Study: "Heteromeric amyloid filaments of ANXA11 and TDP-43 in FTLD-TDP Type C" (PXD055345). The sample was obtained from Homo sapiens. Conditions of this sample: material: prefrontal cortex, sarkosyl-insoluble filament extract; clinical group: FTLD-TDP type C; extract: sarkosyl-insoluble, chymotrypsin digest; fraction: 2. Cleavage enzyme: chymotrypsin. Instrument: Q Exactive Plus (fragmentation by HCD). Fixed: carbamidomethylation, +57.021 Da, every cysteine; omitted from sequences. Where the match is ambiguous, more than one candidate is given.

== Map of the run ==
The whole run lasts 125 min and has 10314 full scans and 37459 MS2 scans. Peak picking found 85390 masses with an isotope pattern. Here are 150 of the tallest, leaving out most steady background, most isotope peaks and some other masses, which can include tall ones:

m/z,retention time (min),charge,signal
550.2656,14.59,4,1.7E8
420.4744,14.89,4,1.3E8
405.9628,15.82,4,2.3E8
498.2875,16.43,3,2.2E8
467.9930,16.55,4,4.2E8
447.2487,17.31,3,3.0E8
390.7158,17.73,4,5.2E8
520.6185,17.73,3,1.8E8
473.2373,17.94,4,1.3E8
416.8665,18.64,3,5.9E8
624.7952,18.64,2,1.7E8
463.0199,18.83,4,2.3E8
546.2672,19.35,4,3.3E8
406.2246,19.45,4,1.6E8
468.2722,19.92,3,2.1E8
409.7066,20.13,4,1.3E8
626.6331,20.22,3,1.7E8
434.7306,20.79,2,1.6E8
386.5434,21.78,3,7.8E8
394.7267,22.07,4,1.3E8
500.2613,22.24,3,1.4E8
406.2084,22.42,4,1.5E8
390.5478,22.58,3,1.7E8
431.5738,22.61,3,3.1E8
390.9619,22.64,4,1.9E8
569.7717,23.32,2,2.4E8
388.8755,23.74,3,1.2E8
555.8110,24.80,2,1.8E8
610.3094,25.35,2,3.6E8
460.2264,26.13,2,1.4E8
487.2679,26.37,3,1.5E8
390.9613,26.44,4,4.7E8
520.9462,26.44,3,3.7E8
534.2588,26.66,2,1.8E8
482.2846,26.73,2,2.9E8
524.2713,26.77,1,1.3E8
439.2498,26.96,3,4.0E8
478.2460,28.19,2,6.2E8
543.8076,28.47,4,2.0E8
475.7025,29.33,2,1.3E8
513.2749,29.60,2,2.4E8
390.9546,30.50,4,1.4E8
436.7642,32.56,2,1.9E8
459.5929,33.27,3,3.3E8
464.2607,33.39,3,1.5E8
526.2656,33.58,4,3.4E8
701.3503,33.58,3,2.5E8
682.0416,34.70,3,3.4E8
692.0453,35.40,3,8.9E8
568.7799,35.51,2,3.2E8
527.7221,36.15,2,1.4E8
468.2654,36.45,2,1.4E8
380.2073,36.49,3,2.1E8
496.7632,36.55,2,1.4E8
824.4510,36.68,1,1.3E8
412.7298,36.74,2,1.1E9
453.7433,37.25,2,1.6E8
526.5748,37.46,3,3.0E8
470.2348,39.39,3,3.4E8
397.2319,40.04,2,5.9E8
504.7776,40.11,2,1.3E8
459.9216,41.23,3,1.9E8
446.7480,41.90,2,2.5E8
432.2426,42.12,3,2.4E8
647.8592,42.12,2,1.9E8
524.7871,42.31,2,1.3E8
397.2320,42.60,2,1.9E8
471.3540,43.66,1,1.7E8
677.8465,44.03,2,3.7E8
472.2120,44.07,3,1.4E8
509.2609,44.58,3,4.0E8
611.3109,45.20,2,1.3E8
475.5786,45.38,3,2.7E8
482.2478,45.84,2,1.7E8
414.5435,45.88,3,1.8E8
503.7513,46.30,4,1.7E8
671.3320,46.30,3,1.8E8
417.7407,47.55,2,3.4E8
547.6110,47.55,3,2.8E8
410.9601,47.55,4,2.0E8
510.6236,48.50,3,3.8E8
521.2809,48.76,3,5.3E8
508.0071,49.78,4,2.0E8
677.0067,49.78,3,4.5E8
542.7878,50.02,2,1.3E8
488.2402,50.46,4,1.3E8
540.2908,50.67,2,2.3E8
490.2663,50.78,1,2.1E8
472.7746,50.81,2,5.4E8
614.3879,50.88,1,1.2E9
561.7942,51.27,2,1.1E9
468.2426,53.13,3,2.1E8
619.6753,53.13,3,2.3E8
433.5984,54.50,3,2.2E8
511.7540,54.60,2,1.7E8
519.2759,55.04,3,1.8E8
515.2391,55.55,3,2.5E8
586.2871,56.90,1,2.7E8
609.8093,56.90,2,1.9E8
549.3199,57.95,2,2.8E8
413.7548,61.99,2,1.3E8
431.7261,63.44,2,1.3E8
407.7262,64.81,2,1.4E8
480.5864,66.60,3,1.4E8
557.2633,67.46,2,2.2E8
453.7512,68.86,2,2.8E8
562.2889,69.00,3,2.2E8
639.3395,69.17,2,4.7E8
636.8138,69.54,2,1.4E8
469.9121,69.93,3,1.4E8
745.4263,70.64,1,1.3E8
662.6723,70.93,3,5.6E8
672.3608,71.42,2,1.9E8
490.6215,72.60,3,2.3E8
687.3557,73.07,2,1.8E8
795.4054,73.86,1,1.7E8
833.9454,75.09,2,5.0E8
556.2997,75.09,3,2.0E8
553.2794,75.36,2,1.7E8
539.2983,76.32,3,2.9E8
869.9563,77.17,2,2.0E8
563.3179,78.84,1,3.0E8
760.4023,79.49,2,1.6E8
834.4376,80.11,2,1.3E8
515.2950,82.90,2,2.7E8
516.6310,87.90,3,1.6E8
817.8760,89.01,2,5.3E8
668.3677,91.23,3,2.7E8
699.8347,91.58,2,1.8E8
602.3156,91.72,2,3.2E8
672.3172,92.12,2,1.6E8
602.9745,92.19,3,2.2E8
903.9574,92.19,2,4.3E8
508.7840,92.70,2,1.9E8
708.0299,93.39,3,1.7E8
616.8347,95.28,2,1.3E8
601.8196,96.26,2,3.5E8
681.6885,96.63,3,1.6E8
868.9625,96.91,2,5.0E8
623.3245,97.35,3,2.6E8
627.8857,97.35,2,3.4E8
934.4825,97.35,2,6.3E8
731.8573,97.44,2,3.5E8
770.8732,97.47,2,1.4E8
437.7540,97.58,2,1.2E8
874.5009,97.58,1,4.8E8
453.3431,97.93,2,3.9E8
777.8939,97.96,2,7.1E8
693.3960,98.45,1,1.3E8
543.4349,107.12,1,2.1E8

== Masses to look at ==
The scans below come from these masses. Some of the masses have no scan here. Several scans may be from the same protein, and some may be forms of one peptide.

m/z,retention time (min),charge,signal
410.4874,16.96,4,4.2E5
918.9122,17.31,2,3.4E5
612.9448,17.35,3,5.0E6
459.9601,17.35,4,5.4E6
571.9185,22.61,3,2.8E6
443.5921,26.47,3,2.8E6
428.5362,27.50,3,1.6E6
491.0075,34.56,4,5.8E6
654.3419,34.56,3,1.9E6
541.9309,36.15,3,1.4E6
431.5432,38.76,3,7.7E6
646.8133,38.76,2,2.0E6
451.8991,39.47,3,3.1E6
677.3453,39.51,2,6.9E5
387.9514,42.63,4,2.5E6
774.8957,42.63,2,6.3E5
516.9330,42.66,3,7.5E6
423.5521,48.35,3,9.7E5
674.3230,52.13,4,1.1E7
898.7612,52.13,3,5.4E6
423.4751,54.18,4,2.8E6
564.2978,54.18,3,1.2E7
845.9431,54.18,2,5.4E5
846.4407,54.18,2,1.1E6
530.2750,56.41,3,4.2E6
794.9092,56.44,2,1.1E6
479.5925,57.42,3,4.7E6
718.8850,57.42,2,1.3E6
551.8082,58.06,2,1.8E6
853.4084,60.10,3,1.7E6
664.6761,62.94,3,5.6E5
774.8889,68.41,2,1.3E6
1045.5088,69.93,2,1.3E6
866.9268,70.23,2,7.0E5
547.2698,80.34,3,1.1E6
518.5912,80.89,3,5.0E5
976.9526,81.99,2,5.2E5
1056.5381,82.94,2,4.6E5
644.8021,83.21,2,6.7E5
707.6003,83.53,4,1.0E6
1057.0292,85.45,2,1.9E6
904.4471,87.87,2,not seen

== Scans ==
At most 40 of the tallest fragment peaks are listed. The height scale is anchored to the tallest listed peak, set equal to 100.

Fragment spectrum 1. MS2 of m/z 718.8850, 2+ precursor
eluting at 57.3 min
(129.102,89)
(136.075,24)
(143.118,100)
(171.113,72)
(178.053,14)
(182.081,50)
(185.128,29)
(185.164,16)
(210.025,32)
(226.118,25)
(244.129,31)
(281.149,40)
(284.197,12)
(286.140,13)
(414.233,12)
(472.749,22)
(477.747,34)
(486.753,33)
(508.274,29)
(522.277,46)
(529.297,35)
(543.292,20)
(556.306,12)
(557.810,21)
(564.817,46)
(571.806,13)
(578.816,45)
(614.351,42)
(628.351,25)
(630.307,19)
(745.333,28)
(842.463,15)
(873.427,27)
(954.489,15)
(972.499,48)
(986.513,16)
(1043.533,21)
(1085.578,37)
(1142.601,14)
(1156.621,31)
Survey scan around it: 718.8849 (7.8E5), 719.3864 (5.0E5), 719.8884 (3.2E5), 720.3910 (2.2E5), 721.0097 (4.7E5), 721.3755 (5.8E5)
Call: GLDKSEDKVIAVY
Assignment confidence: very high
Protein: Stress-70 protein, mitochondrial (HSPA9, P38646)
Matched peaks:
imm(Y)	136.075
a2	143.118
b2	171.113
y1	182.081
internal IA	185.128
internal DK	244.129
y2	281.149
internal VIA	284.197
b3	286.140
b4	414.233
b9-H2O++	477.747
b9++	486.753
b10++	543.292
b11++	578.816
b12++	628.351
b6	630.307
b7	745.333
b8	873.427
b9-H2O	954.489
b9	972.499
b10	1085.578
b11	1156.621

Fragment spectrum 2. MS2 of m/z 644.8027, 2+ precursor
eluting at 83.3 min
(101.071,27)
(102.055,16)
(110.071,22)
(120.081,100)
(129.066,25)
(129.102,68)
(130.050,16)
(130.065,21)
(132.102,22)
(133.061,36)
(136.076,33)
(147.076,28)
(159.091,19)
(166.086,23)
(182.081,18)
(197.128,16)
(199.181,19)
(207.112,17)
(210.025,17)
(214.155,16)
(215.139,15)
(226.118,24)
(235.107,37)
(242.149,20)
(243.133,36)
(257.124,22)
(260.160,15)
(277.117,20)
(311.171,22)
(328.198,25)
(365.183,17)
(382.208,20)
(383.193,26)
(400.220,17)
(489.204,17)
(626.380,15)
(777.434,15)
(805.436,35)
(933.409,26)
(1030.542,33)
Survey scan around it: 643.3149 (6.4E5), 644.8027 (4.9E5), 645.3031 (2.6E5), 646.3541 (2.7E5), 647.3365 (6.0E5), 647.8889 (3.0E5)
Call: GAAGVMAIEHADF
Assignment confidence: high
Protein: T-complex protein 1 subunit beta (CCT2, P78371)
Matched peaks:
a2	101.071
imm(E)	102.055
imm(H)	110.071
imm(F)	120.081
b2	129.066
y1	166.086
b4	257.124
y4	489.204
y8	933.409

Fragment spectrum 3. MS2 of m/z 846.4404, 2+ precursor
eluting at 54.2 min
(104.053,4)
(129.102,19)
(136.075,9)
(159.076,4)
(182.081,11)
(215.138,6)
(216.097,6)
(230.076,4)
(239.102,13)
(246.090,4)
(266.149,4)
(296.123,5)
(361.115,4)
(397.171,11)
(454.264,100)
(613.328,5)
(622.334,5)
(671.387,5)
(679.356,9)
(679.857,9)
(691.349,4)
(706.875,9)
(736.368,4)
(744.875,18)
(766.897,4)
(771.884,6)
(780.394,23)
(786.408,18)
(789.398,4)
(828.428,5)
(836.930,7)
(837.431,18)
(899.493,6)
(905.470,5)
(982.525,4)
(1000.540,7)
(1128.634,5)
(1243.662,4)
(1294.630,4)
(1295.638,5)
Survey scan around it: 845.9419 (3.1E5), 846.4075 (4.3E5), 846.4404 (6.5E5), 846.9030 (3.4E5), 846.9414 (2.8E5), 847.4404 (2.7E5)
Call: KRETGVDLTKDNMAL as its M+1 isotope
Assignment confidence: very high
Protein: Stress-70 protein, mitochondrial (HSPA9, P38646)
Matched peaks:
imm(M)	104.053
internal DNM	361.115
b11-H2O++	613.328
b11++	622.334
b6	671.387
b12++	679.356
b12++ isotope	679.857
y6	691.349
b13-NH3++	736.368
b13++	744.875
b14-NH3++	771.884
b14++	780.394
b7	786.408
precursor-H2O++	836.930
precursor-NH3++	837.431
b8	899.493
y8	905.470
b9-H2O	982.525
b9	1000.540
b10	1128.634
b11	1243.662

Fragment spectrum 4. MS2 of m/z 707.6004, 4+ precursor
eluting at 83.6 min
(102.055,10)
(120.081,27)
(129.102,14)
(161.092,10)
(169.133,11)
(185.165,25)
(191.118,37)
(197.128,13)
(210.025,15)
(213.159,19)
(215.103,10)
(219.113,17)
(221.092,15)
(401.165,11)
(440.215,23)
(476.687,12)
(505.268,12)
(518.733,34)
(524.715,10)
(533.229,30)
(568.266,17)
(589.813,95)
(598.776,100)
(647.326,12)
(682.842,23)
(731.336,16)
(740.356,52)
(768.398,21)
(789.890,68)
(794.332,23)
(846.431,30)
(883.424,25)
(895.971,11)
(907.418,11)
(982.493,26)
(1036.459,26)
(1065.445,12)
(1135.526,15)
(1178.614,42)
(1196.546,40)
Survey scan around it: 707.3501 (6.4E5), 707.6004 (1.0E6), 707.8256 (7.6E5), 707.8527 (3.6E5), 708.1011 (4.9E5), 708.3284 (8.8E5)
Call: TSNKSM[+15.9949]EIEVLVDADPVVDSSQKRY as its M+1 isotope
Assignment confidence: very high
Protein: Cytosolic acyl coenzyme A thioester hydrolase (ACOT7, O00154)
Matched peaks:
imm(E)	102.055
a2	161.092
internal PV-CO	169.133
internal VL-CO	185.165
internal PV	197.128
internal VL	213.159
internal VD	215.103
internal VDAD	401.165
b9++	518.733
b10++	568.266
y10++	589.813
y11++	647.326
y12++	682.842
y13++	740.356
y6	768.398
y14++	789.890
b7	794.332
y15++	846.431
y7	883.424
y16++	895.971
b8	907.418
y8	982.493
b9	1036.459
b10	1135.526
y10	1178.614

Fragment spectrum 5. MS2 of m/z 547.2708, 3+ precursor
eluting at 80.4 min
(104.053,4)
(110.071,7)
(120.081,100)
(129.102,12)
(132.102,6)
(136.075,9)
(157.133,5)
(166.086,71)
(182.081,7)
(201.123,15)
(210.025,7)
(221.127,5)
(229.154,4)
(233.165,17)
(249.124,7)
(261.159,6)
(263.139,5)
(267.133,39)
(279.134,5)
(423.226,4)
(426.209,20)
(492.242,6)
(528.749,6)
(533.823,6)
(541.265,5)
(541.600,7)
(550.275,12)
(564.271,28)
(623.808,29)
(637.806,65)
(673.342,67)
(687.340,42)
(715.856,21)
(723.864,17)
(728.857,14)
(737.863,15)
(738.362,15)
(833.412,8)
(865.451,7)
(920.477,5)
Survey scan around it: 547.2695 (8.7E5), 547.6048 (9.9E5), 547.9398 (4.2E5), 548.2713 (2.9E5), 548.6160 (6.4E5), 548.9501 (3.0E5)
Call: RGPDGLSRGCAFVTF
Assignment confidence: high
Protein: CUGBP Elav-like family member 1 (CELF1, Q92879) (or a close relative)
Matched peaks:
imm(F)	120.081
y1	166.086
internal LS	201.123
y2-H2O	249.124
y2	267.133
b4	426.209
b10++	528.749
precursor-H2O+++	541.265
precursor-NH3+++	541.600
b11++	564.271
b12++	637.806
b13++	687.340
b14-H2O++	728.857
b14++	737.863
b14++ isotope	738.362

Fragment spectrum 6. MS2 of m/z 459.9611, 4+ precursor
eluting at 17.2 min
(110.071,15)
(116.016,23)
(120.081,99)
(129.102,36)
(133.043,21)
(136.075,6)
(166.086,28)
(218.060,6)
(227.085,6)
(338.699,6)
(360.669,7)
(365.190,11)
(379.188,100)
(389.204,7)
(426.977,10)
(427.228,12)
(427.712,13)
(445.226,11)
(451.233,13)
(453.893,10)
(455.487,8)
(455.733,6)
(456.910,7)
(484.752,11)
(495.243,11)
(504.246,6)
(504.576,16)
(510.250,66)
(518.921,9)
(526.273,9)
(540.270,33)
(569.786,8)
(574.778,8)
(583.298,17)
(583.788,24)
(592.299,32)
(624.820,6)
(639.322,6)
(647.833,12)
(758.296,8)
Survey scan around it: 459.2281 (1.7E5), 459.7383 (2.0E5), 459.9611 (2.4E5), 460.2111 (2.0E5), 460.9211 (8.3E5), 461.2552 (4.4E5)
Call: RDRSQNPPQSKGCCF
Assignment confidence: very high
Protein: CUGBP Elav-like family member 1 (CELF1, Q92879) (or a close relative)
Matched peaks:
imm(F)	120.081
imm(C(cam))	133.043
y1	166.086
internal GC	218.060
b6++	379.188
b7++	427.712
b12+++	451.233
b13+++	504.576
b9++	540.270
b10-H2O++	574.778
b10++	583.788
b11-NH3++	639.322
b11++	647.833
y6	758.296

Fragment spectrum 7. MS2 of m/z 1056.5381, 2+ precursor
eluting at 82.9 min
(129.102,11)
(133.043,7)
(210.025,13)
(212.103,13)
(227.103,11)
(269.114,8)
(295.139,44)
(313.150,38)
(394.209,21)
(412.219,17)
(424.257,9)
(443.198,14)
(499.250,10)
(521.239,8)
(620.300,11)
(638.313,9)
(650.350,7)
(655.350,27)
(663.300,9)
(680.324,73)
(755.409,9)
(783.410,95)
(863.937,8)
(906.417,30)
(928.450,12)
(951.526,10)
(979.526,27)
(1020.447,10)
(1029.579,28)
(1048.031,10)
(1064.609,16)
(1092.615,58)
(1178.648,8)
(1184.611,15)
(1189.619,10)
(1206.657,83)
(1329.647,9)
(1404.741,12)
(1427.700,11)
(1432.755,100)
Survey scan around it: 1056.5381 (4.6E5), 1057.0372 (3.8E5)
Call: RNGDIVQPVLNPEPNTVSY
Assignment confidence: high
Protein: Cytosolic acyl coenzyme A thioester hydrolase (ACOT7, O00154) (or a close relative)
Matched peaks:
internal NP	212.103
internal PE	227.103
y2	269.114
internal PNT-H2O	295.139
internal PNT	313.150
internal PNTV	412.219
internal VQPV	424.257
b4	443.198
internal PNTVS	499.250
internal PEPNTV	638.313
internal PVLNPE	650.350
b6	655.350
y6-NH3	663.300
y6	680.324
a7	755.409
b7	783.410
b16-H2O++	863.937
y8	906.417
b9	979.526
precursor-NH3++	1048.031
b10	1092.615
b11-NH3	1189.619
b11	1206.657
b13	1432.755

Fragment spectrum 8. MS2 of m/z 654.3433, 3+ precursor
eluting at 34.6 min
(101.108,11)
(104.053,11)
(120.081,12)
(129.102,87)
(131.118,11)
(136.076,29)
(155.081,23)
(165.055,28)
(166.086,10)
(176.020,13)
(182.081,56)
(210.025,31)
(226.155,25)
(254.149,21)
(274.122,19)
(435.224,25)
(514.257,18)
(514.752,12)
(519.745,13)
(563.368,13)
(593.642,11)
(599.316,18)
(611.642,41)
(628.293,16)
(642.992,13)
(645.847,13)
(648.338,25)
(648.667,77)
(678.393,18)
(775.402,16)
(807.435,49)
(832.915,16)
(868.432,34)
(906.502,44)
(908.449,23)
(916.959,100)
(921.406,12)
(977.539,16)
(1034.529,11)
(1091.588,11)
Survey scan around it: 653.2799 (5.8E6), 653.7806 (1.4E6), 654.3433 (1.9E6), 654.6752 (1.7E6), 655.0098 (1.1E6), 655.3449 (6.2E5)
Call: KPADSEKNNAVEDRKLF
Assignment confidence: very high
Protein: CUGBP Elav-like family member 1 (CELF1, Q92879)
Matched peaks:
a1	101.108
imm(F)	120.081
y1	166.086
b2	226.155
b10-NH3++	519.745
y4	563.368
y16+++	611.642
b6	628.293
precursor-H2O+++	648.338
precursor-NH3+++	648.667
y5	678.393
y13++	775.402
y6	807.435
y14++	832.915
y15++	868.432
y7	906.502
y16-NH3++	908.449
y16++	916.959
y8	977.539
y9	1091.588

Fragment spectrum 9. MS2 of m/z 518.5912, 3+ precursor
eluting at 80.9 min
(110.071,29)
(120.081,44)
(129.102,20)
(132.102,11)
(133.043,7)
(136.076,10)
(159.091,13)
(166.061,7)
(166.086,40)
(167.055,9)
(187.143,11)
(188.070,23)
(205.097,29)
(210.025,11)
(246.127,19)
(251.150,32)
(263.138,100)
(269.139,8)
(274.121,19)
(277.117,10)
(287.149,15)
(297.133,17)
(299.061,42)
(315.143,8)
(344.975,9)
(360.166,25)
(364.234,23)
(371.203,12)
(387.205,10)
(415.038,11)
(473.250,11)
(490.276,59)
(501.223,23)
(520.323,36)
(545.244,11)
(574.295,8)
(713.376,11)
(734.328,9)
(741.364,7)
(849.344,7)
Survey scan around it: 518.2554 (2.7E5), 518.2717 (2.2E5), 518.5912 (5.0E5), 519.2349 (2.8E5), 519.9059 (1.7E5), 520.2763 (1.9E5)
Call: IHLVGPSDCTLHGF as its M+1 isotope
Assignment confidence: very high
Protein: Cytosolic acyl coenzyme A thioester hydrolase (ACOT7, O00154)
Matched peaks:
imm(H)	110.071
imm(F)	120.081
imm(C(cam))	133.043
y1	166.086
y2-H2O	205.097
b2	251.150
y3	360.166
b3	364.234
y4	473.250
b5	520.323
y5	574.295
y6	734.328

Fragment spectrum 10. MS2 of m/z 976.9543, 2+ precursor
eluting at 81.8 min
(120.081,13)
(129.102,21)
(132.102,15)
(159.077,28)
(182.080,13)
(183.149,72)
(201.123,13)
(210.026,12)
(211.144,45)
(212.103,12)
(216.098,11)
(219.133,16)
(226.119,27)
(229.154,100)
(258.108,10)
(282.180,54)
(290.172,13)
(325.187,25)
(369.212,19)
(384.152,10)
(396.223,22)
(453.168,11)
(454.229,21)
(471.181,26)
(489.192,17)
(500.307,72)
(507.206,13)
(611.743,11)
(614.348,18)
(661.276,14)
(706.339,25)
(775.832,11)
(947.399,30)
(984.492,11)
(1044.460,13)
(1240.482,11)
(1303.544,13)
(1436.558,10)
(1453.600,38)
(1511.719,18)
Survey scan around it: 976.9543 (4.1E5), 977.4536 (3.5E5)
Call: TSSGSSPSSSSSNSVNPIASL
Assignment confidence: high
Protein: CUGBP Elav-like family member 1 (CELF1, Q92879)
Matched peaks:
y1	132.102
y2-H2O	201.123
y2	219.133
b3-H2O	258.108
internal PIA	282.180
y3	290.172
internal NPI	325.187
internal PIAS	369.212
internal NPIA	396.223
b6-H2O	489.192
y5	500.307
b6	507.206
y6	614.348
y10-NH3	984.492
b14	1240.482
b16	1453.600

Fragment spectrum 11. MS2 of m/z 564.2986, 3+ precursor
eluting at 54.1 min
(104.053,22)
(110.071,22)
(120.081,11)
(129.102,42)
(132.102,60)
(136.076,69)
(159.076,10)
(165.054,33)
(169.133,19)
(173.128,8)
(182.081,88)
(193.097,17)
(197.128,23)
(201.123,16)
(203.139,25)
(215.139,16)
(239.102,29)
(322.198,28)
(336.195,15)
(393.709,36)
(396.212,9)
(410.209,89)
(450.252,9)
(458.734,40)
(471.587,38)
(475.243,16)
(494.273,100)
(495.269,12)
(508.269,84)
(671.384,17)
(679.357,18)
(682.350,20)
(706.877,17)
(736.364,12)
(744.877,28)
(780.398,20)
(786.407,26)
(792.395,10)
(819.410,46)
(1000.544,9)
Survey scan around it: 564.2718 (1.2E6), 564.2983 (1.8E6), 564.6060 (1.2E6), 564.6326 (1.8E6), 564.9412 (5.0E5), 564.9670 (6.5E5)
Call: KRETGVDLTKDNMAL
Assignment confidence: very high
Protein: Stress-70 protein, mitochondrial (HSPA9, P38646)
Matched peaks:
imm(M)	104.053
y1	132.102
y2	203.139
b6++	336.195
b7++	393.709
b8++	450.252
b6	671.384
b12++	679.357
b13-NH3++	736.364
b13++	744.877
b14++	780.398
b7	786.407
y7	792.395
b9	1000.544

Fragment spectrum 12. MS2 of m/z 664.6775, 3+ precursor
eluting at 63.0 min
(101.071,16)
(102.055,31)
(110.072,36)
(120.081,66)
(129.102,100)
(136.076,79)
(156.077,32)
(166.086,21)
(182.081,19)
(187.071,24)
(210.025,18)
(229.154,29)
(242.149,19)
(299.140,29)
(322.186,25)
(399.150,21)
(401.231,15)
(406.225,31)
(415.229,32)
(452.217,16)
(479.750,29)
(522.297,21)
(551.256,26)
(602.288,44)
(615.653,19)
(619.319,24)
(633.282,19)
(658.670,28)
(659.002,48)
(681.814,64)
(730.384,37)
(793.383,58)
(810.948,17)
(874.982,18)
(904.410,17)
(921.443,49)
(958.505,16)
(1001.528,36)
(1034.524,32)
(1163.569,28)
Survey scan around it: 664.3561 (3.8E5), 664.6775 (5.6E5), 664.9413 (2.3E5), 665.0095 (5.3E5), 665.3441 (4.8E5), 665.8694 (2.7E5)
Call: TRTNEKVELQELNDRF
Assignment confidence: very high
Protein: Vimentin (VIM, P08670) (or a close relative)
Matched peaks:
imm(Q)	101.071
imm(E)	102.055
imm(F)	120.081
y1	166.086
internal LQ	242.149
y2	322.186
b7-H2O++	406.225
b7++	415.229
y7-H2O++	452.217
b8++	479.750
y4	551.256
b5	602.288
precursor-H2O+++	658.670
precursor-NH3+++	659.002
b6	730.384
y6	793.383
y7-NH3	904.410
y7	921.443
y8	1034.524
y9	1163.569

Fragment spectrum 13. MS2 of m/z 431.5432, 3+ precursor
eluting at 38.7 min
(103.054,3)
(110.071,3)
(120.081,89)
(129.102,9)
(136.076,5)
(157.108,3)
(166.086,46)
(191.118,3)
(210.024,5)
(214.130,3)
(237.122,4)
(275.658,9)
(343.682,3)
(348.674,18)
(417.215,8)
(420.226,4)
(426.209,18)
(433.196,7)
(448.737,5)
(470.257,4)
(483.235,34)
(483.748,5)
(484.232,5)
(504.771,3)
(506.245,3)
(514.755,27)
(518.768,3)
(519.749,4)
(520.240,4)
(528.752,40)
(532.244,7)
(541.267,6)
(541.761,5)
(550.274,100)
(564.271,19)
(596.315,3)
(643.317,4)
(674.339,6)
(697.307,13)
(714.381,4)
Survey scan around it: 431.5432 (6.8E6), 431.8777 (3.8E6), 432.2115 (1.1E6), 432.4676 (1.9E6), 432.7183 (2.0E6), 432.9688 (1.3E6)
Against scan 5, the neutral mass is about 347.18 Da lighter. The peaks in common include that scan's b4, b10++, b11++ and y1.
Call: RGPDGLSRGCAF
Assignment confidence: very high
Protein: CUGBP Elav-like family member 1 (CELF1, Q92879) (or a close relative)
Matched peaks:
imm(F)	120.081
y1	166.086
b2	214.130
y2	237.122
b8++	420.226
b4	426.209
b9++	448.737
b5	483.235
b10-H2O++	519.749
b10-NH3++	520.240
b10++	528.752
b11++	564.271
b6	596.315
y6	697.307

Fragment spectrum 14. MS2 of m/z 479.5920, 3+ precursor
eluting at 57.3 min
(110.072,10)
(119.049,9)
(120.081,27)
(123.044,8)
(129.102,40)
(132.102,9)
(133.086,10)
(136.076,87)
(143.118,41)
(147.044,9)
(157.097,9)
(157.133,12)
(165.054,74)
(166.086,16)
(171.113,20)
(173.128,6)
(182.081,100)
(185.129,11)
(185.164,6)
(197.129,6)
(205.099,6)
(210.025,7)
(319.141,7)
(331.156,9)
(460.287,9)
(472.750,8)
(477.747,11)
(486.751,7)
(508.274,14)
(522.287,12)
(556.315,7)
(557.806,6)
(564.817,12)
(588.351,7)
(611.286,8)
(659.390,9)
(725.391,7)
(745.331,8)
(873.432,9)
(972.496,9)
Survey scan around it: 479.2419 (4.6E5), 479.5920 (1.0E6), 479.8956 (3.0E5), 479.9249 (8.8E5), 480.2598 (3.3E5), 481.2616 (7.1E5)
Same neutral mass as scan 1, at another charge and at about the same time. Recurring here: scan 1's b2, b7, b8, b9, b9++ and y1.
Call: GLDKSEDKVIAVY
Assignment confidence: high
Protein: Stress-70 protein, mitochondrial (HSPA9, P38646)
Matched peaks:
imm(Y)	136.076
a2	143.118
internal IA-CO	157.133
b2	171.113
y1	182.081
internal IA	185.129
b9-H2O++	477.747
b9++	486.751
b7	745.331
b8	873.432
b9	972.496

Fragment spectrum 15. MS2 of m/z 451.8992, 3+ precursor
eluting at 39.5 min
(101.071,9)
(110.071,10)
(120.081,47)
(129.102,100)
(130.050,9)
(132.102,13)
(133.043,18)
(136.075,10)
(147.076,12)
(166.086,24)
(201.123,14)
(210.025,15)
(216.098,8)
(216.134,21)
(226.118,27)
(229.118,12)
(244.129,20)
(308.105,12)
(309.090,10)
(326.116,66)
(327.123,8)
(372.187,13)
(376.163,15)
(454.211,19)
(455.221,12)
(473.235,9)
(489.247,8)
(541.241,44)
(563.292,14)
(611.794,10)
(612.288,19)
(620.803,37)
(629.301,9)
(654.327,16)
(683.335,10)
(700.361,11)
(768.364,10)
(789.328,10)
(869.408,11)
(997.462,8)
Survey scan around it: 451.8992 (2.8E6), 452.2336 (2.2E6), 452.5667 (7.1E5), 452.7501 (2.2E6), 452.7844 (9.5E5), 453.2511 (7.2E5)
Call: IDKQTNLSKCF
Assignment confidence: very high
Protein: CUGBP Elav-like family member 1 (CELF1, Q92879) (or a close relative)
Matched peaks:
imm(Q)	101.071
imm(F)	120.081
imm(C(cam))	133.043
y1	166.086
a2	201.123
internal TN	216.098
internal SK	216.134
b2	229.118
internal DK	244.129
y2-H2O	308.105
y2	326.116
internal DKQ	372.187
internal SKC	376.163
y3	454.211
internal DKQT	473.235
internal LSKC	489.247
y4	541.241
y9++	563.292
y10-H2O++	611.794
y10-NH3++	612.288
y10++	620.803
y5	654.327
b6-NH3	683.335
b6	700.361
y6	768.364
y7	869.408

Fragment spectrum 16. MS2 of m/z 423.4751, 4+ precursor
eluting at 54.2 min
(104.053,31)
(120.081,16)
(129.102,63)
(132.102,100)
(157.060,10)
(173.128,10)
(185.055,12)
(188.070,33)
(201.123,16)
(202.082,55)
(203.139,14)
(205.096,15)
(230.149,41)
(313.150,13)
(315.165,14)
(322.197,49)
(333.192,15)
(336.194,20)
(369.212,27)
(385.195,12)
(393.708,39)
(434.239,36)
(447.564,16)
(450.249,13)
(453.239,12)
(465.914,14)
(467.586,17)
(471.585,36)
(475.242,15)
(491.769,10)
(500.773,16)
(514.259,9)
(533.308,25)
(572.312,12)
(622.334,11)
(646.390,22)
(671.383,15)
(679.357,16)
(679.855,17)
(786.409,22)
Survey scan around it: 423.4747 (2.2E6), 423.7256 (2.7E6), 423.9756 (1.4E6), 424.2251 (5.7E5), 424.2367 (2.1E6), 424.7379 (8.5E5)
The same neutral mass as scan 11, in a different charge state and at about the same time. Shared peaks include that scan's b6, b6++, b7, b7++, b8++, b12++, y1 and y2.
Call: KRETGVDLTKDNMAL
Assignment confidence: very high
Protein: Stress-70 protein, mitochondrial (HSPA9, P38646)
Matched peaks:
imm(M)	104.053
y1	132.102
y2	203.139
b6++	336.194
b7-NH3++	385.195
b7++	393.708
b8++	450.249
y8++	453.239
b9-H2O++	491.769
b9++	500.773
b5	572.312
b11++	622.334
b6	671.383
b12++	679.357
b12++ isotope	679.855
b7	786.409

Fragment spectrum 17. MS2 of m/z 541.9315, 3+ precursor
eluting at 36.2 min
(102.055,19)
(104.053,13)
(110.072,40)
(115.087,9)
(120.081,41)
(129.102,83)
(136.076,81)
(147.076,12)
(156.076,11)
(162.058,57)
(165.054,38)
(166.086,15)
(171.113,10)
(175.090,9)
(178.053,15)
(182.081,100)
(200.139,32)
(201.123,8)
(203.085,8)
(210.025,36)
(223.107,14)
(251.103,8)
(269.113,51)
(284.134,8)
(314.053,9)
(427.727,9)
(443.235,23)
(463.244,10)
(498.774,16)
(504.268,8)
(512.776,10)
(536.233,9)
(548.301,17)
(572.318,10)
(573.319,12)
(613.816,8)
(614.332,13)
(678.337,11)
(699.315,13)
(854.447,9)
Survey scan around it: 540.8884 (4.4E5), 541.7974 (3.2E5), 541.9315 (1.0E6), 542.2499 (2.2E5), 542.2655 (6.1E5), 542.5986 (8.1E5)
Call: ANRTPGKEAVAMESY
Assignment confidence: very high
Protein: T-complex protein 1 subunit beta (CCT2, P78371)
Matched peaks:
imm(E)	102.055
imm(M)	104.053
imm(Y)	136.076
internal AV	171.113
internal AM-CO	175.090
y1	182.081
internal AM	203.085
y2-H2O	251.103
y2	269.113
b8++	427.727
b4	443.235
b9++	463.244
b10-NH3++	504.268
b10++	512.776
b11++	548.301
b12++	613.816
b13++	678.337
b8	854.447

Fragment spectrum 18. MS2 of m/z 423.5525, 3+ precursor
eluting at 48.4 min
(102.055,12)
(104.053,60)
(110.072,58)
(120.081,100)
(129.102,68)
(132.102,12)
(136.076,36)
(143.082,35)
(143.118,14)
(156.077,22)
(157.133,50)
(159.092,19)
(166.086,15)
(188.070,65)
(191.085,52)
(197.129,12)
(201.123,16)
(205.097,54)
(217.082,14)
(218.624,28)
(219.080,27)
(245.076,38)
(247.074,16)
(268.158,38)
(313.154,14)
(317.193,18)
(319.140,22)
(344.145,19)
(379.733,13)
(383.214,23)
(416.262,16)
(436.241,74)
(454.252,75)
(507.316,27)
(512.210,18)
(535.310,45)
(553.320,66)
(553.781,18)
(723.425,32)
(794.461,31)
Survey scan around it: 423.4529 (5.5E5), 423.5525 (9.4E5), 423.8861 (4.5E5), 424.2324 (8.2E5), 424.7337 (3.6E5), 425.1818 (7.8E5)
Call: MDEVAGIVAARH
Assignment confidence: very high
Protein: Cytosolic acyl coenzyme A thioester hydrolase (ACOT7, O00154)
Matched peaks:
imm(E)	102.055
imm(M)	104.053
imm(H)	110.072
y1	156.077
a2	219.080
b2	247.074
internal DEV	344.145
y3	383.214
y4-H2O	436.241
y4	454.252
y5	553.320
y7	723.425
y8	794.461

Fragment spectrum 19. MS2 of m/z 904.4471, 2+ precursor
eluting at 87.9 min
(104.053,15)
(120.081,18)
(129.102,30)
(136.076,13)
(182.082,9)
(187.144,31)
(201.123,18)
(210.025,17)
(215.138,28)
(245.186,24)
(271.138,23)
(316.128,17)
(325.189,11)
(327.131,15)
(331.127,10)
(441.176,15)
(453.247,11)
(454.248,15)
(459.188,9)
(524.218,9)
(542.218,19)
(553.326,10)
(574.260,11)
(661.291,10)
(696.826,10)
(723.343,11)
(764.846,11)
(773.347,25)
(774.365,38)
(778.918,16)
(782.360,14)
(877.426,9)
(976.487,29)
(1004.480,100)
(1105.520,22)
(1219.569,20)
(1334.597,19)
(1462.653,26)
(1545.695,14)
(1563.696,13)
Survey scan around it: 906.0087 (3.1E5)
Call: SSGRDASLMVTNDGATIL
Assignment confidence: very high
Protein: T-complex protein 1 subunit beta (CCT2, P78371)
Matched peaks:
imm(M)	104.053
internal TI-CO	187.144
internal SL	201.123
internal TI	215.138
y2	245.186
b6	574.260
b7	661.291
b16-H2O++	773.347
b8	774.365
b16++	782.360
a10	976.487
b10	1004.480
b11	1105.520
b12	1219.569
b13	1334.597
b15	1462.653
b16-H2O	1545.695
b16	1563.696

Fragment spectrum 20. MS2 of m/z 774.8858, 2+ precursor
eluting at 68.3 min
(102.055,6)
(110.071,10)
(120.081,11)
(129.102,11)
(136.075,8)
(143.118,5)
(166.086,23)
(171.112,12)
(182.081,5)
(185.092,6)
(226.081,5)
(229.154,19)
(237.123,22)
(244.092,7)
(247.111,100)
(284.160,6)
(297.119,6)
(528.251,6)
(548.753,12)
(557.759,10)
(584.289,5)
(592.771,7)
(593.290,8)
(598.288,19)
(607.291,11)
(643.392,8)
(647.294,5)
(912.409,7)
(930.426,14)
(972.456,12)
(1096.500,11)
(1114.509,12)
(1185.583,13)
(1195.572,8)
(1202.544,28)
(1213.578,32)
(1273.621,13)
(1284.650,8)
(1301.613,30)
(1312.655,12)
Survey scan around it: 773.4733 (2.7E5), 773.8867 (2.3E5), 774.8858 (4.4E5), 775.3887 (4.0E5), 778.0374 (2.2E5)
Call: ENAEGARTTPSVVAF
Assignment confidence: high
Protein: Stress-70 protein, mitochondrial (HSPA9, P38646)
Matched peaks:
a1	102.055
imm(F)	120.081
internal VA-CO	143.118
y1	166.086
internal VA	171.112
internal PS	185.092
b2-H2O	226.081
y2	237.123
b2	244.092
internal PSV	284.160
b3-H2O	297.119
b11-H2O++	548.753
b11++	557.759
b12-H2O++	598.288
b12++	607.291
b9-H2O	912.409
b9	930.426
b11-H2O	1096.500
b11	1114.509
a12	1185.583
b12-H2O	1195.572
b12	1213.578
a13	1284.650
b13	1312.655

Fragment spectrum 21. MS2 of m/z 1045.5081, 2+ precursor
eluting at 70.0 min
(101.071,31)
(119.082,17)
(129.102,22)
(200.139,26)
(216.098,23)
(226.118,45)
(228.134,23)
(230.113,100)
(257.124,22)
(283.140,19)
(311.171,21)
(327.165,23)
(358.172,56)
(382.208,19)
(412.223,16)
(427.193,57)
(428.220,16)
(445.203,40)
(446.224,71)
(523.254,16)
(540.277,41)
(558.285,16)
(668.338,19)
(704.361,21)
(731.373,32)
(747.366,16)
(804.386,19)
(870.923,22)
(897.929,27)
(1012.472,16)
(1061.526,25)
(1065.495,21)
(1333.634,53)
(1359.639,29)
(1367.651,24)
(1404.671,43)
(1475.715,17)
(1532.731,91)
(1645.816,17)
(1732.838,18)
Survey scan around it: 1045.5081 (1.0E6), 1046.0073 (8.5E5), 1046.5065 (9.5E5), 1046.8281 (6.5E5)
Call: TQQSIGAAGSQKEGPEGANLF
Assignment confidence: very high
Protein: CUGBP Elav-like family member 1 (CELF1, Q92879)
Matched peaks:
imm(Q)	101.071
internal NL-CO	200.139
internal QS	216.098
internal NL	228.134
b2	230.113
internal QQ	257.124
b3	358.172
b4-H2O	427.193
b4	445.203
b5-H2O	540.277
b5	558.285
b7-H2O	668.338
y7	747.366
y8	804.386
b11-NH3	1012.472
y10	1061.526
y13	1333.634
y14	1404.671
y15	1475.715
y16	1532.731
y17	1645.816
y18	1732.838

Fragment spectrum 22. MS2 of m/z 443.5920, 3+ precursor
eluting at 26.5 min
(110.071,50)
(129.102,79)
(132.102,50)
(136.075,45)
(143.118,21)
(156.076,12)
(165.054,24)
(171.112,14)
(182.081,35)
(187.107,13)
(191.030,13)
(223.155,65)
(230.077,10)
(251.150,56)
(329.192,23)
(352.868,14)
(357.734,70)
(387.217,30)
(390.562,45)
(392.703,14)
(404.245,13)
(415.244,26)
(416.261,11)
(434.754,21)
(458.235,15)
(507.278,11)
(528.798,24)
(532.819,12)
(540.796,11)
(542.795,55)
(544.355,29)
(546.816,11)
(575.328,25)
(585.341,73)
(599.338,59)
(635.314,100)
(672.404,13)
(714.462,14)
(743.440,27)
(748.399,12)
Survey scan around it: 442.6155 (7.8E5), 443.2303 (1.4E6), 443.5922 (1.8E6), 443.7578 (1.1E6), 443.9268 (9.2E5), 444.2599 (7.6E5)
Call: REATKAAREALL
Assignment confidence: very high
Protein: T-complex protein 1 subunit beta (CCT2, P78371)
Matched peaks:
y1	132.102
b4	458.235
b9++	507.278
b10++	542.795
b11++	599.338
y6	672.404
y7	743.440

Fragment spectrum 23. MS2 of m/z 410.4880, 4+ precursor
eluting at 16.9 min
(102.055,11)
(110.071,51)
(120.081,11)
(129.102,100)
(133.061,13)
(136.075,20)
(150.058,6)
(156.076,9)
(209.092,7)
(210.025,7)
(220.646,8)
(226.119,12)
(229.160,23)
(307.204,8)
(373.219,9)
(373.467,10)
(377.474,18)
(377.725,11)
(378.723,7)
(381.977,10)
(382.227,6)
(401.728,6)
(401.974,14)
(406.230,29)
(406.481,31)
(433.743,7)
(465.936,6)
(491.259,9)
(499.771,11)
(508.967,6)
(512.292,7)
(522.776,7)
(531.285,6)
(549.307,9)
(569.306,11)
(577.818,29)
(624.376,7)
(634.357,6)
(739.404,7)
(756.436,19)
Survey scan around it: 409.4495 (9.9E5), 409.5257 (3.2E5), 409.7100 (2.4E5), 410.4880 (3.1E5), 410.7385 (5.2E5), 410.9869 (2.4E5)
Call: DKKIGVNQPKRIEN
Assignment confidence: very high
Protein: T-complex protein 1 subunit beta (CCT2, P78371)
Matched peaks:
imm(E)	102.055
y1	133.061
b2-H2O	226.119
y6++	378.723
precursor-NH3++++	406.230
precursor-NH3++++ isotope	406.481
b8-NH3++	433.743
y12+++	465.936
y8-NH3++	491.259
y8++	499.771
y4	531.285
y9++	549.307
y10-NH3++	569.306
y10++	577.818
b6-NH3	624.376
y11++	634.357
y6-NH3	739.404
y6	756.436

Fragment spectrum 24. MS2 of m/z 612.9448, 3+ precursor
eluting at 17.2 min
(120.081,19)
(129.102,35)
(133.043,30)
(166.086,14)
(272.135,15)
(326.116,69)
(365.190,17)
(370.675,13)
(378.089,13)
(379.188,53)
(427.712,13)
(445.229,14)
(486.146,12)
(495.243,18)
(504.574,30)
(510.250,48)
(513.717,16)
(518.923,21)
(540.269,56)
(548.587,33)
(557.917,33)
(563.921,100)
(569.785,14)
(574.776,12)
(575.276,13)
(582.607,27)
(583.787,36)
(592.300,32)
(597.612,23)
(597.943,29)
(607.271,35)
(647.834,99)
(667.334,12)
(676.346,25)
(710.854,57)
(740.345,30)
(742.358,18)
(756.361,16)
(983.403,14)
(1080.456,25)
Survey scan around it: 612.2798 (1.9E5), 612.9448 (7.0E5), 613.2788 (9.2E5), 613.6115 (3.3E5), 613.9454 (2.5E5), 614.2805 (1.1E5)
Same neutral mass as scan 6, in a different charge state and at about the same time. The peaks in common include scan 6's b6++, b7++, b9++, b10++, b11++ and y1.
Call: RDRSQNPPQSKGCCF
Assignment confidence: very high
Protein: CUGBP Elav-like family member 1 (CELF1, Q92879) (or a close relative)
Matched peaks:
imm(F)	120.081
imm(C(cam))	133.043
y1	166.086
b2	272.135
y2	326.116
b6-NH3++	370.675
internal GCC	378.089
b6++	379.188
b7++	427.712
y3	486.146
b9++	540.269
b10-H2O++	574.776
b10-NH3++	575.276
b10++	583.787
precursor-NH3+++	607.271
b11++	647.834
b12-H2O++	667.334
b12++	676.346
b6-NH3	740.345
b13++	756.361
y8	983.403
y9	1080.456

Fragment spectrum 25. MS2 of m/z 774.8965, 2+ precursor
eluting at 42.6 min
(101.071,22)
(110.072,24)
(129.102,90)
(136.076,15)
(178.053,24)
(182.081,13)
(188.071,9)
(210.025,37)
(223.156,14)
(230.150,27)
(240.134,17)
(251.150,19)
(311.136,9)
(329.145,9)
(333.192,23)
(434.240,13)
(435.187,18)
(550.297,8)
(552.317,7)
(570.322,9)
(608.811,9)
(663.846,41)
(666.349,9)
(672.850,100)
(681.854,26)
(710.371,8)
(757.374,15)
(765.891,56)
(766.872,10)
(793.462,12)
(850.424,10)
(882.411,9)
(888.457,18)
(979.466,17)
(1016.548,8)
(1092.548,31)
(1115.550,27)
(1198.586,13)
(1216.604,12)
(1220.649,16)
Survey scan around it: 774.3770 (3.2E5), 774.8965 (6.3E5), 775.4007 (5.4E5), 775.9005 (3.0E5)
Call: EAQKLERMETKW
Assignment confidence: very high
Protein: Cytosolic acyl coenzyme A thioester hydrolase (ACOT7, O00154)
Matched peaks:
imm(Q)	101.071
internal TK	230.150
b3-H2O	311.136
b3	329.145
y2	333.192
y3	434.240
b5-H2O	552.317
b5	570.322
b11-H2O++	663.846
b11++	672.850
y11++	710.371
precursor-H2O++	765.891
y6	850.424
y7	979.466
y8	1092.548
b9	1115.550
b10-H2O	1198.586
b10	1216.604
y9	1220.649

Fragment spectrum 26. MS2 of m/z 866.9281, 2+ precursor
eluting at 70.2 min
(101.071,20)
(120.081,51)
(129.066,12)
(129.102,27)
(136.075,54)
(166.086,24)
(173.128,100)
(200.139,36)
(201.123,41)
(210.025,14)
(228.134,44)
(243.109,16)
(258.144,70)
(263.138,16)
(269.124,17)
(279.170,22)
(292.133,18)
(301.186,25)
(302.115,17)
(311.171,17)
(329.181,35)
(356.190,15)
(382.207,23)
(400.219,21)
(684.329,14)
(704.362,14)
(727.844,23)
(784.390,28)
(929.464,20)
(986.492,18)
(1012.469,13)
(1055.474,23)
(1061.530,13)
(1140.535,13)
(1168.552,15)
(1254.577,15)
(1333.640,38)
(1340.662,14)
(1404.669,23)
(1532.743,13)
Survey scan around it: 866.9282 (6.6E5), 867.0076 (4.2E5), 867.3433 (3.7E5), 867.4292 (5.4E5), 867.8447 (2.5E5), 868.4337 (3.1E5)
Compared with scan 21, the neutral mass is about 357.16 Da lighter. Shared peaks include scan 21's y10, y13, y14 and y16. Moved by the same mass: that scan's b5 to 201.123 (b2 here).
Call: SIGAAGSQKEGPEGANLF
Assignment confidence: very high
Protein: CUGBP Elav-like family member 1 (CELF1, Q92879)
Matched peaks:
imm(Q)	101.071
imm(F)	120.081
internal GA	129.066
y1	166.086
a2	173.128
internal NL-CO	200.139
b2	201.123
internal NL	228.134
internal GAN	243.109
b3	258.144
y2	279.170
a4	301.186
b4-H2O	311.171
b4	329.181
internal GANL	356.190
b5-H2O	382.207
b5	400.219
b16++	727.844
b17++	784.390
b10	929.464
b11	986.492
y10	1061.530
y13	1333.640
b15	1340.662
y14	1404.669
y16	1532.743

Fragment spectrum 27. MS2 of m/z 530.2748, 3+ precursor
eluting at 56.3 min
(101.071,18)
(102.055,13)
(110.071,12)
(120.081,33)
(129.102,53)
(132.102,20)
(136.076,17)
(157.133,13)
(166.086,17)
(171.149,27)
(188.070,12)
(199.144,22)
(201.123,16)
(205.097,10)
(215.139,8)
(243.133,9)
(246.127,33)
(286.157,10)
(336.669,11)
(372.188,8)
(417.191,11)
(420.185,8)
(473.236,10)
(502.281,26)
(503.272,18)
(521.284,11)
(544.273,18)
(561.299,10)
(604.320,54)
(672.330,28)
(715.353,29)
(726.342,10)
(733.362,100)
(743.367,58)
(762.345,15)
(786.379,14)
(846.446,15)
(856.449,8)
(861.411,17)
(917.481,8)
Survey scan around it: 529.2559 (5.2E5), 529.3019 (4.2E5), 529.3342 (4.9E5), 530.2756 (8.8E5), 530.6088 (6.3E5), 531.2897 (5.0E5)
Call: KTNEAQAIETARAW
Assignment confidence: very high
Protein: Ubiquitin-conjugating enzyme E2 N (UBE2N, P61088) (or a close relative)
Matched peaks:
imm(Q)	101.071
imm(E)	102.055
y1	205.097
internal IE-CO	215.139
internal IE	243.133
b6++	336.669
b7++	372.188
b4	473.236
y4	503.272
b5	544.273
y5	604.320
b6	672.330
y6-H2O	715.353
b7-NH3	726.342
y6	733.362
b7	743.367
y7	846.446
b8	856.449
y8	917.481

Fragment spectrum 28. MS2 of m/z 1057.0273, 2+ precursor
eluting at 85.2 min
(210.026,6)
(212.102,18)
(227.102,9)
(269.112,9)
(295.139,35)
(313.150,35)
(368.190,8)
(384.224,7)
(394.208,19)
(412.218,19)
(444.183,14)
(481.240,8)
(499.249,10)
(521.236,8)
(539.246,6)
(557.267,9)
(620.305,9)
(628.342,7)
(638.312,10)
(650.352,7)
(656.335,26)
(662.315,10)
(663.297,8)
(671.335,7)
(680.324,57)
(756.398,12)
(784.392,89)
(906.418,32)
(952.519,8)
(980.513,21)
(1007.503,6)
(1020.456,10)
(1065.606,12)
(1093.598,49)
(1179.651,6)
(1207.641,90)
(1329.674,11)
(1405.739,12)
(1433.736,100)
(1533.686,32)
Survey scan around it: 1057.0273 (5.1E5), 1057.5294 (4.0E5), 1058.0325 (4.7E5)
Relative to scan 7, this peptide measures about 0.98 Da heavier. Shared peaks include scan 7's y2, y6 and y8. Shifted by that mass: that scan's b4 to 444.183, b6 to 656.335, b7 to 784.392, b9 to 980.513, b10 to 1093.598.
Call: RN[+0.9840]GDIVQPVLNPEPNTVSY
Assignment confidence: high
Protein: Cytosolic acyl coenzyme A thioester hydrolase (ACOT7, O00154) (or a close relative)
Matched peaks:
internal NP	212.102
internal PE	227.102
y2	269.112
internal PNT-H2O	295.139
internal PNT	313.150
internal PNTV	412.218
b4	444.183
internal PNTVS	499.249
internal PEPNT	539.246
b5	557.267
a6	628.342
internal PEPNTV	638.312
internal PVLNPE	650.352
b6	656.335
y6-H2O	662.315
y6-NH3	663.297
y6	680.324
a7	756.398
b7	784.392
y8	906.418
a9	952.519
b9	980.513
y9	1020.456
a10	1065.606
b10	1093.598
a11	1179.651
b11	1207.641
y12	1329.674
a13	1405.739
b13	1433.736

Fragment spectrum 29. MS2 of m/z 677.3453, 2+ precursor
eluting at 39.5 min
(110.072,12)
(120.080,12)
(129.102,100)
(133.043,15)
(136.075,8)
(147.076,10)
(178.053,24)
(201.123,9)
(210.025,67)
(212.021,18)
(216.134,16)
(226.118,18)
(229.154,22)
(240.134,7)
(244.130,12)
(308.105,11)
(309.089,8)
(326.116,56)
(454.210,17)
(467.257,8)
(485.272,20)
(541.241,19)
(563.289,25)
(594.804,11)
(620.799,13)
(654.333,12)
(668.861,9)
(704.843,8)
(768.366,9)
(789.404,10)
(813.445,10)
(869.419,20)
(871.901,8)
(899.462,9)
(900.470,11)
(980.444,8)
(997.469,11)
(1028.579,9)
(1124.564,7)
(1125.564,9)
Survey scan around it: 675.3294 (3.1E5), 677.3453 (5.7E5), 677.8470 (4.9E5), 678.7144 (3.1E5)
The same neutral mass as scan 15, at another charge and at about the same time. The peaks in common include that scan's y2, y3, y4, y5, y6, y7, y9++ and y10++.
Call: IDKQTNLSKCF
Assignment confidence: very high
Protein: CUGBP Elav-like family member 1 (CELF1, Q92879) (or a close relative)
Matched peaks:
imm(F)	120.080
imm(C(cam))	133.043
a2	201.123
internal SK	216.134
internal DK	244.130
y2-H2O	308.105
y2	326.116
y3	454.210
b4-H2O	467.257
b4	485.272
y4	541.241
y9++	563.289
b10++	594.804
y10++	620.799
y5	654.333
y6	768.366
b7	813.445
y7	869.419
b8	900.470
y8-NH3	980.444
y8	997.469
b9	1028.579
y9	1125.564

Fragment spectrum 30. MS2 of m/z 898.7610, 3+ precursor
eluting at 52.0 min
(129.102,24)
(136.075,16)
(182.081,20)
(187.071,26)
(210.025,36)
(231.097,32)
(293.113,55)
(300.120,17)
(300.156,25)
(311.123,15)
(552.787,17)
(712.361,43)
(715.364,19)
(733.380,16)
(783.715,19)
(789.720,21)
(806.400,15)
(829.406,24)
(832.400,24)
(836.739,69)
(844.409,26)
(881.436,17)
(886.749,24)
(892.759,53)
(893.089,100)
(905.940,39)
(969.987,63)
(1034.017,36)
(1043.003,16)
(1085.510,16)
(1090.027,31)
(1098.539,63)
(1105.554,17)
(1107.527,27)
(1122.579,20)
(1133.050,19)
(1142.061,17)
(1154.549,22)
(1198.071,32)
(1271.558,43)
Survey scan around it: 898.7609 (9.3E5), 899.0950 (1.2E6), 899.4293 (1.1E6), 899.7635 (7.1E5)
Call: ADLSEAANRNNDALRQAKQESTEY
Assignment confidence: very high
Protein: Vimentin (VIM, P08670)
Matched peaks:
imm(Y)	136.075
y1	182.081
b2	187.071
internal TE	231.097
y2-H2O	293.113
b3	300.156
y2	311.123
y12++	712.361
b15++	806.400
y22+++	836.739
precursor-H2O+++	892.759
precursor-NH3+++	893.089
b17++	905.940
b18++	969.987
b19++	1034.017
y19++	1090.027
b20++	1098.539
b21-H2O++	1133.050
b21++	1142.061
y20++	1154.549
y21++	1198.071
b12	1271.558

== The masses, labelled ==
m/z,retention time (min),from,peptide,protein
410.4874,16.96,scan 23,DKKIGVNQPKRIEN,CCT2
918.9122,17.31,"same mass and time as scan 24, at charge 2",RDRSQNPPQSKGCCF,CELF1 (or a close relative)
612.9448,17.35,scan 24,RDRSQNPPQSKGCCF,CELF1 (or a close relative)
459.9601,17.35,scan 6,RDRSQNPPQSKGCCF,CELF1 (or a close relative)
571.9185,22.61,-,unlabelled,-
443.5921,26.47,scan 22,REATKAAREALL,CCT2
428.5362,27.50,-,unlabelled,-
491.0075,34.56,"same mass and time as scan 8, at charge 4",KPADSEKNNAVEDRKLF,CELF1
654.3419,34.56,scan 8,KPADSEKNNAVEDRKLF,CELF1
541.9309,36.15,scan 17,ANRTPGKEAVAMESY,CCT2
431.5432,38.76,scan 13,RGPDGLSRGCAF,CELF1 (or a close relative)
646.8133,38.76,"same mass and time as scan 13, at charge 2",RGPDGLSRGCAF,CELF1 (or a close relative)
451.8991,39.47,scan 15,IDKQTNLSKCF,CELF1 (or a close relative)
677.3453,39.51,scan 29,IDKQTNLSKCF,CELF1 (or a close relative)
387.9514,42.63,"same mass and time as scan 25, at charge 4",EAQKLERMETKW,ACOT7
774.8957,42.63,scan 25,EAQKLERMETKW,ACOT7
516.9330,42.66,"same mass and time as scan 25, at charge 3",EAQKLERMETKW,ACOT7
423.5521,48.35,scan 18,MDEVAGIVAARH,ACOT7
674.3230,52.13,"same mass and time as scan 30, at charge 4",ADLSEAANRNNDALRQAKQESTEY,VIM
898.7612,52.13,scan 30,ADLSEAANRNNDALRQAKQESTEY,VIM
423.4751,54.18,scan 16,KRETGVDLTKDNMAL,HSPA9
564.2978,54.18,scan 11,KRETGVDLTKDNMAL,HSPA9
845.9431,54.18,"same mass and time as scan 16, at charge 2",KRETGVDLTKDNMAL,HSPA9
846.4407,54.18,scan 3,KRETGVDLTKDNMAL as its M+1 isotope,HSPA9
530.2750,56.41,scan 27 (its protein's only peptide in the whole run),KTNEAQAIETARAW,UBE2N (or a close relative) (rests on one peptide)
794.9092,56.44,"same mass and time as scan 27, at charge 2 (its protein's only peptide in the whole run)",KTNEAQAIETARAW,UBE2N (or a close relative) (rests on one peptide)
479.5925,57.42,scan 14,GLDKSEDKVIAVY,HSPA9
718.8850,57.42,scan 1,GLDKSEDKVIAVY,HSPA9
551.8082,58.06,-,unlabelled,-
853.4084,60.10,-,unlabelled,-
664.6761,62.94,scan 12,TRTNEKVELQELNDRF,VIM (or a close relative)
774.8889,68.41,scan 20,ENAEGARTTPSVVAF,HSPA9
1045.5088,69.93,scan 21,TQQSIGAAGSQKEGPEGANLF,CELF1
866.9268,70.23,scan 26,SIGAAGSQKEGPEGANLF,CELF1
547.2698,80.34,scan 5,RGPDGLSRGCAFVTF,CELF1 (or a close relative)
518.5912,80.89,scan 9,IHLVGPSDCTLHGF as its M+1 isotope,ACOT7
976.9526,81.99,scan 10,TSSGSSPSSSSSNSVNPIASL,CELF1
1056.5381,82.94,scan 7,RNGDIVQPVLNPEPNTVSY,ACOT7 (or a close relative)
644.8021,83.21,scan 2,GAAGVMAIEHADF,CCT2
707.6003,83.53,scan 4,TSNKSM[+15.9949]EIEVLVDADPVVDSSQKRY as its M+1 isotope,ACOT7
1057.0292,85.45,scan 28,RN[+0.9840]GDIVQPVLNPEPNTVSY,ACOT7 (or a close relative)
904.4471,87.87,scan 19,SSGRDASLMVTNDGATIL,CCT2

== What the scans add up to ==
- Scans 1, 3, 11, 14, 16 and 20: 3 peptides of Stress-70 protein, mitochondrial (HSPA9, P38646). These scans cover residues 79-93, 231-243 and 291-305 of its 679 residues.
- Scans 2, 17, 19, 22 and 23: 5 peptides of T-complex protein 1 subunit beta (CCT2, P78371). These scans cover residues 54-71, 131-142, 221-234, 305-317 and 425-439 of its 535 residues.
- Scans 4, 7, 9, 18, 25 and 28: 5 peptides of Cytosolic acyl coenzyme A thioester hydrolase (ACOT7, O00154). These scans cover residues 195-225, 231-244, 254-265 and 299-323 of its 380 residues. 1 of the peptides could also come from a close relative.
- Scans 5, 6, 8, 10, 13, 15, 21, 24, 26 and 29: 8 peptides of CUGBP Elav-like family member 1 (CELF1, Q92879). These scans cover residues 49-63, 95-111, 141-155, 295-315, 384-404 and 434-444 of its 486 residues. 4 of the peptides could also come from a close relative.
- Scans 12 and 30: 2 peptides of Vimentin (VIM, P08670). These scans cover residues 99-114 and 296-319 of its 466 residues. 1 of the peptides could also come from a close relative.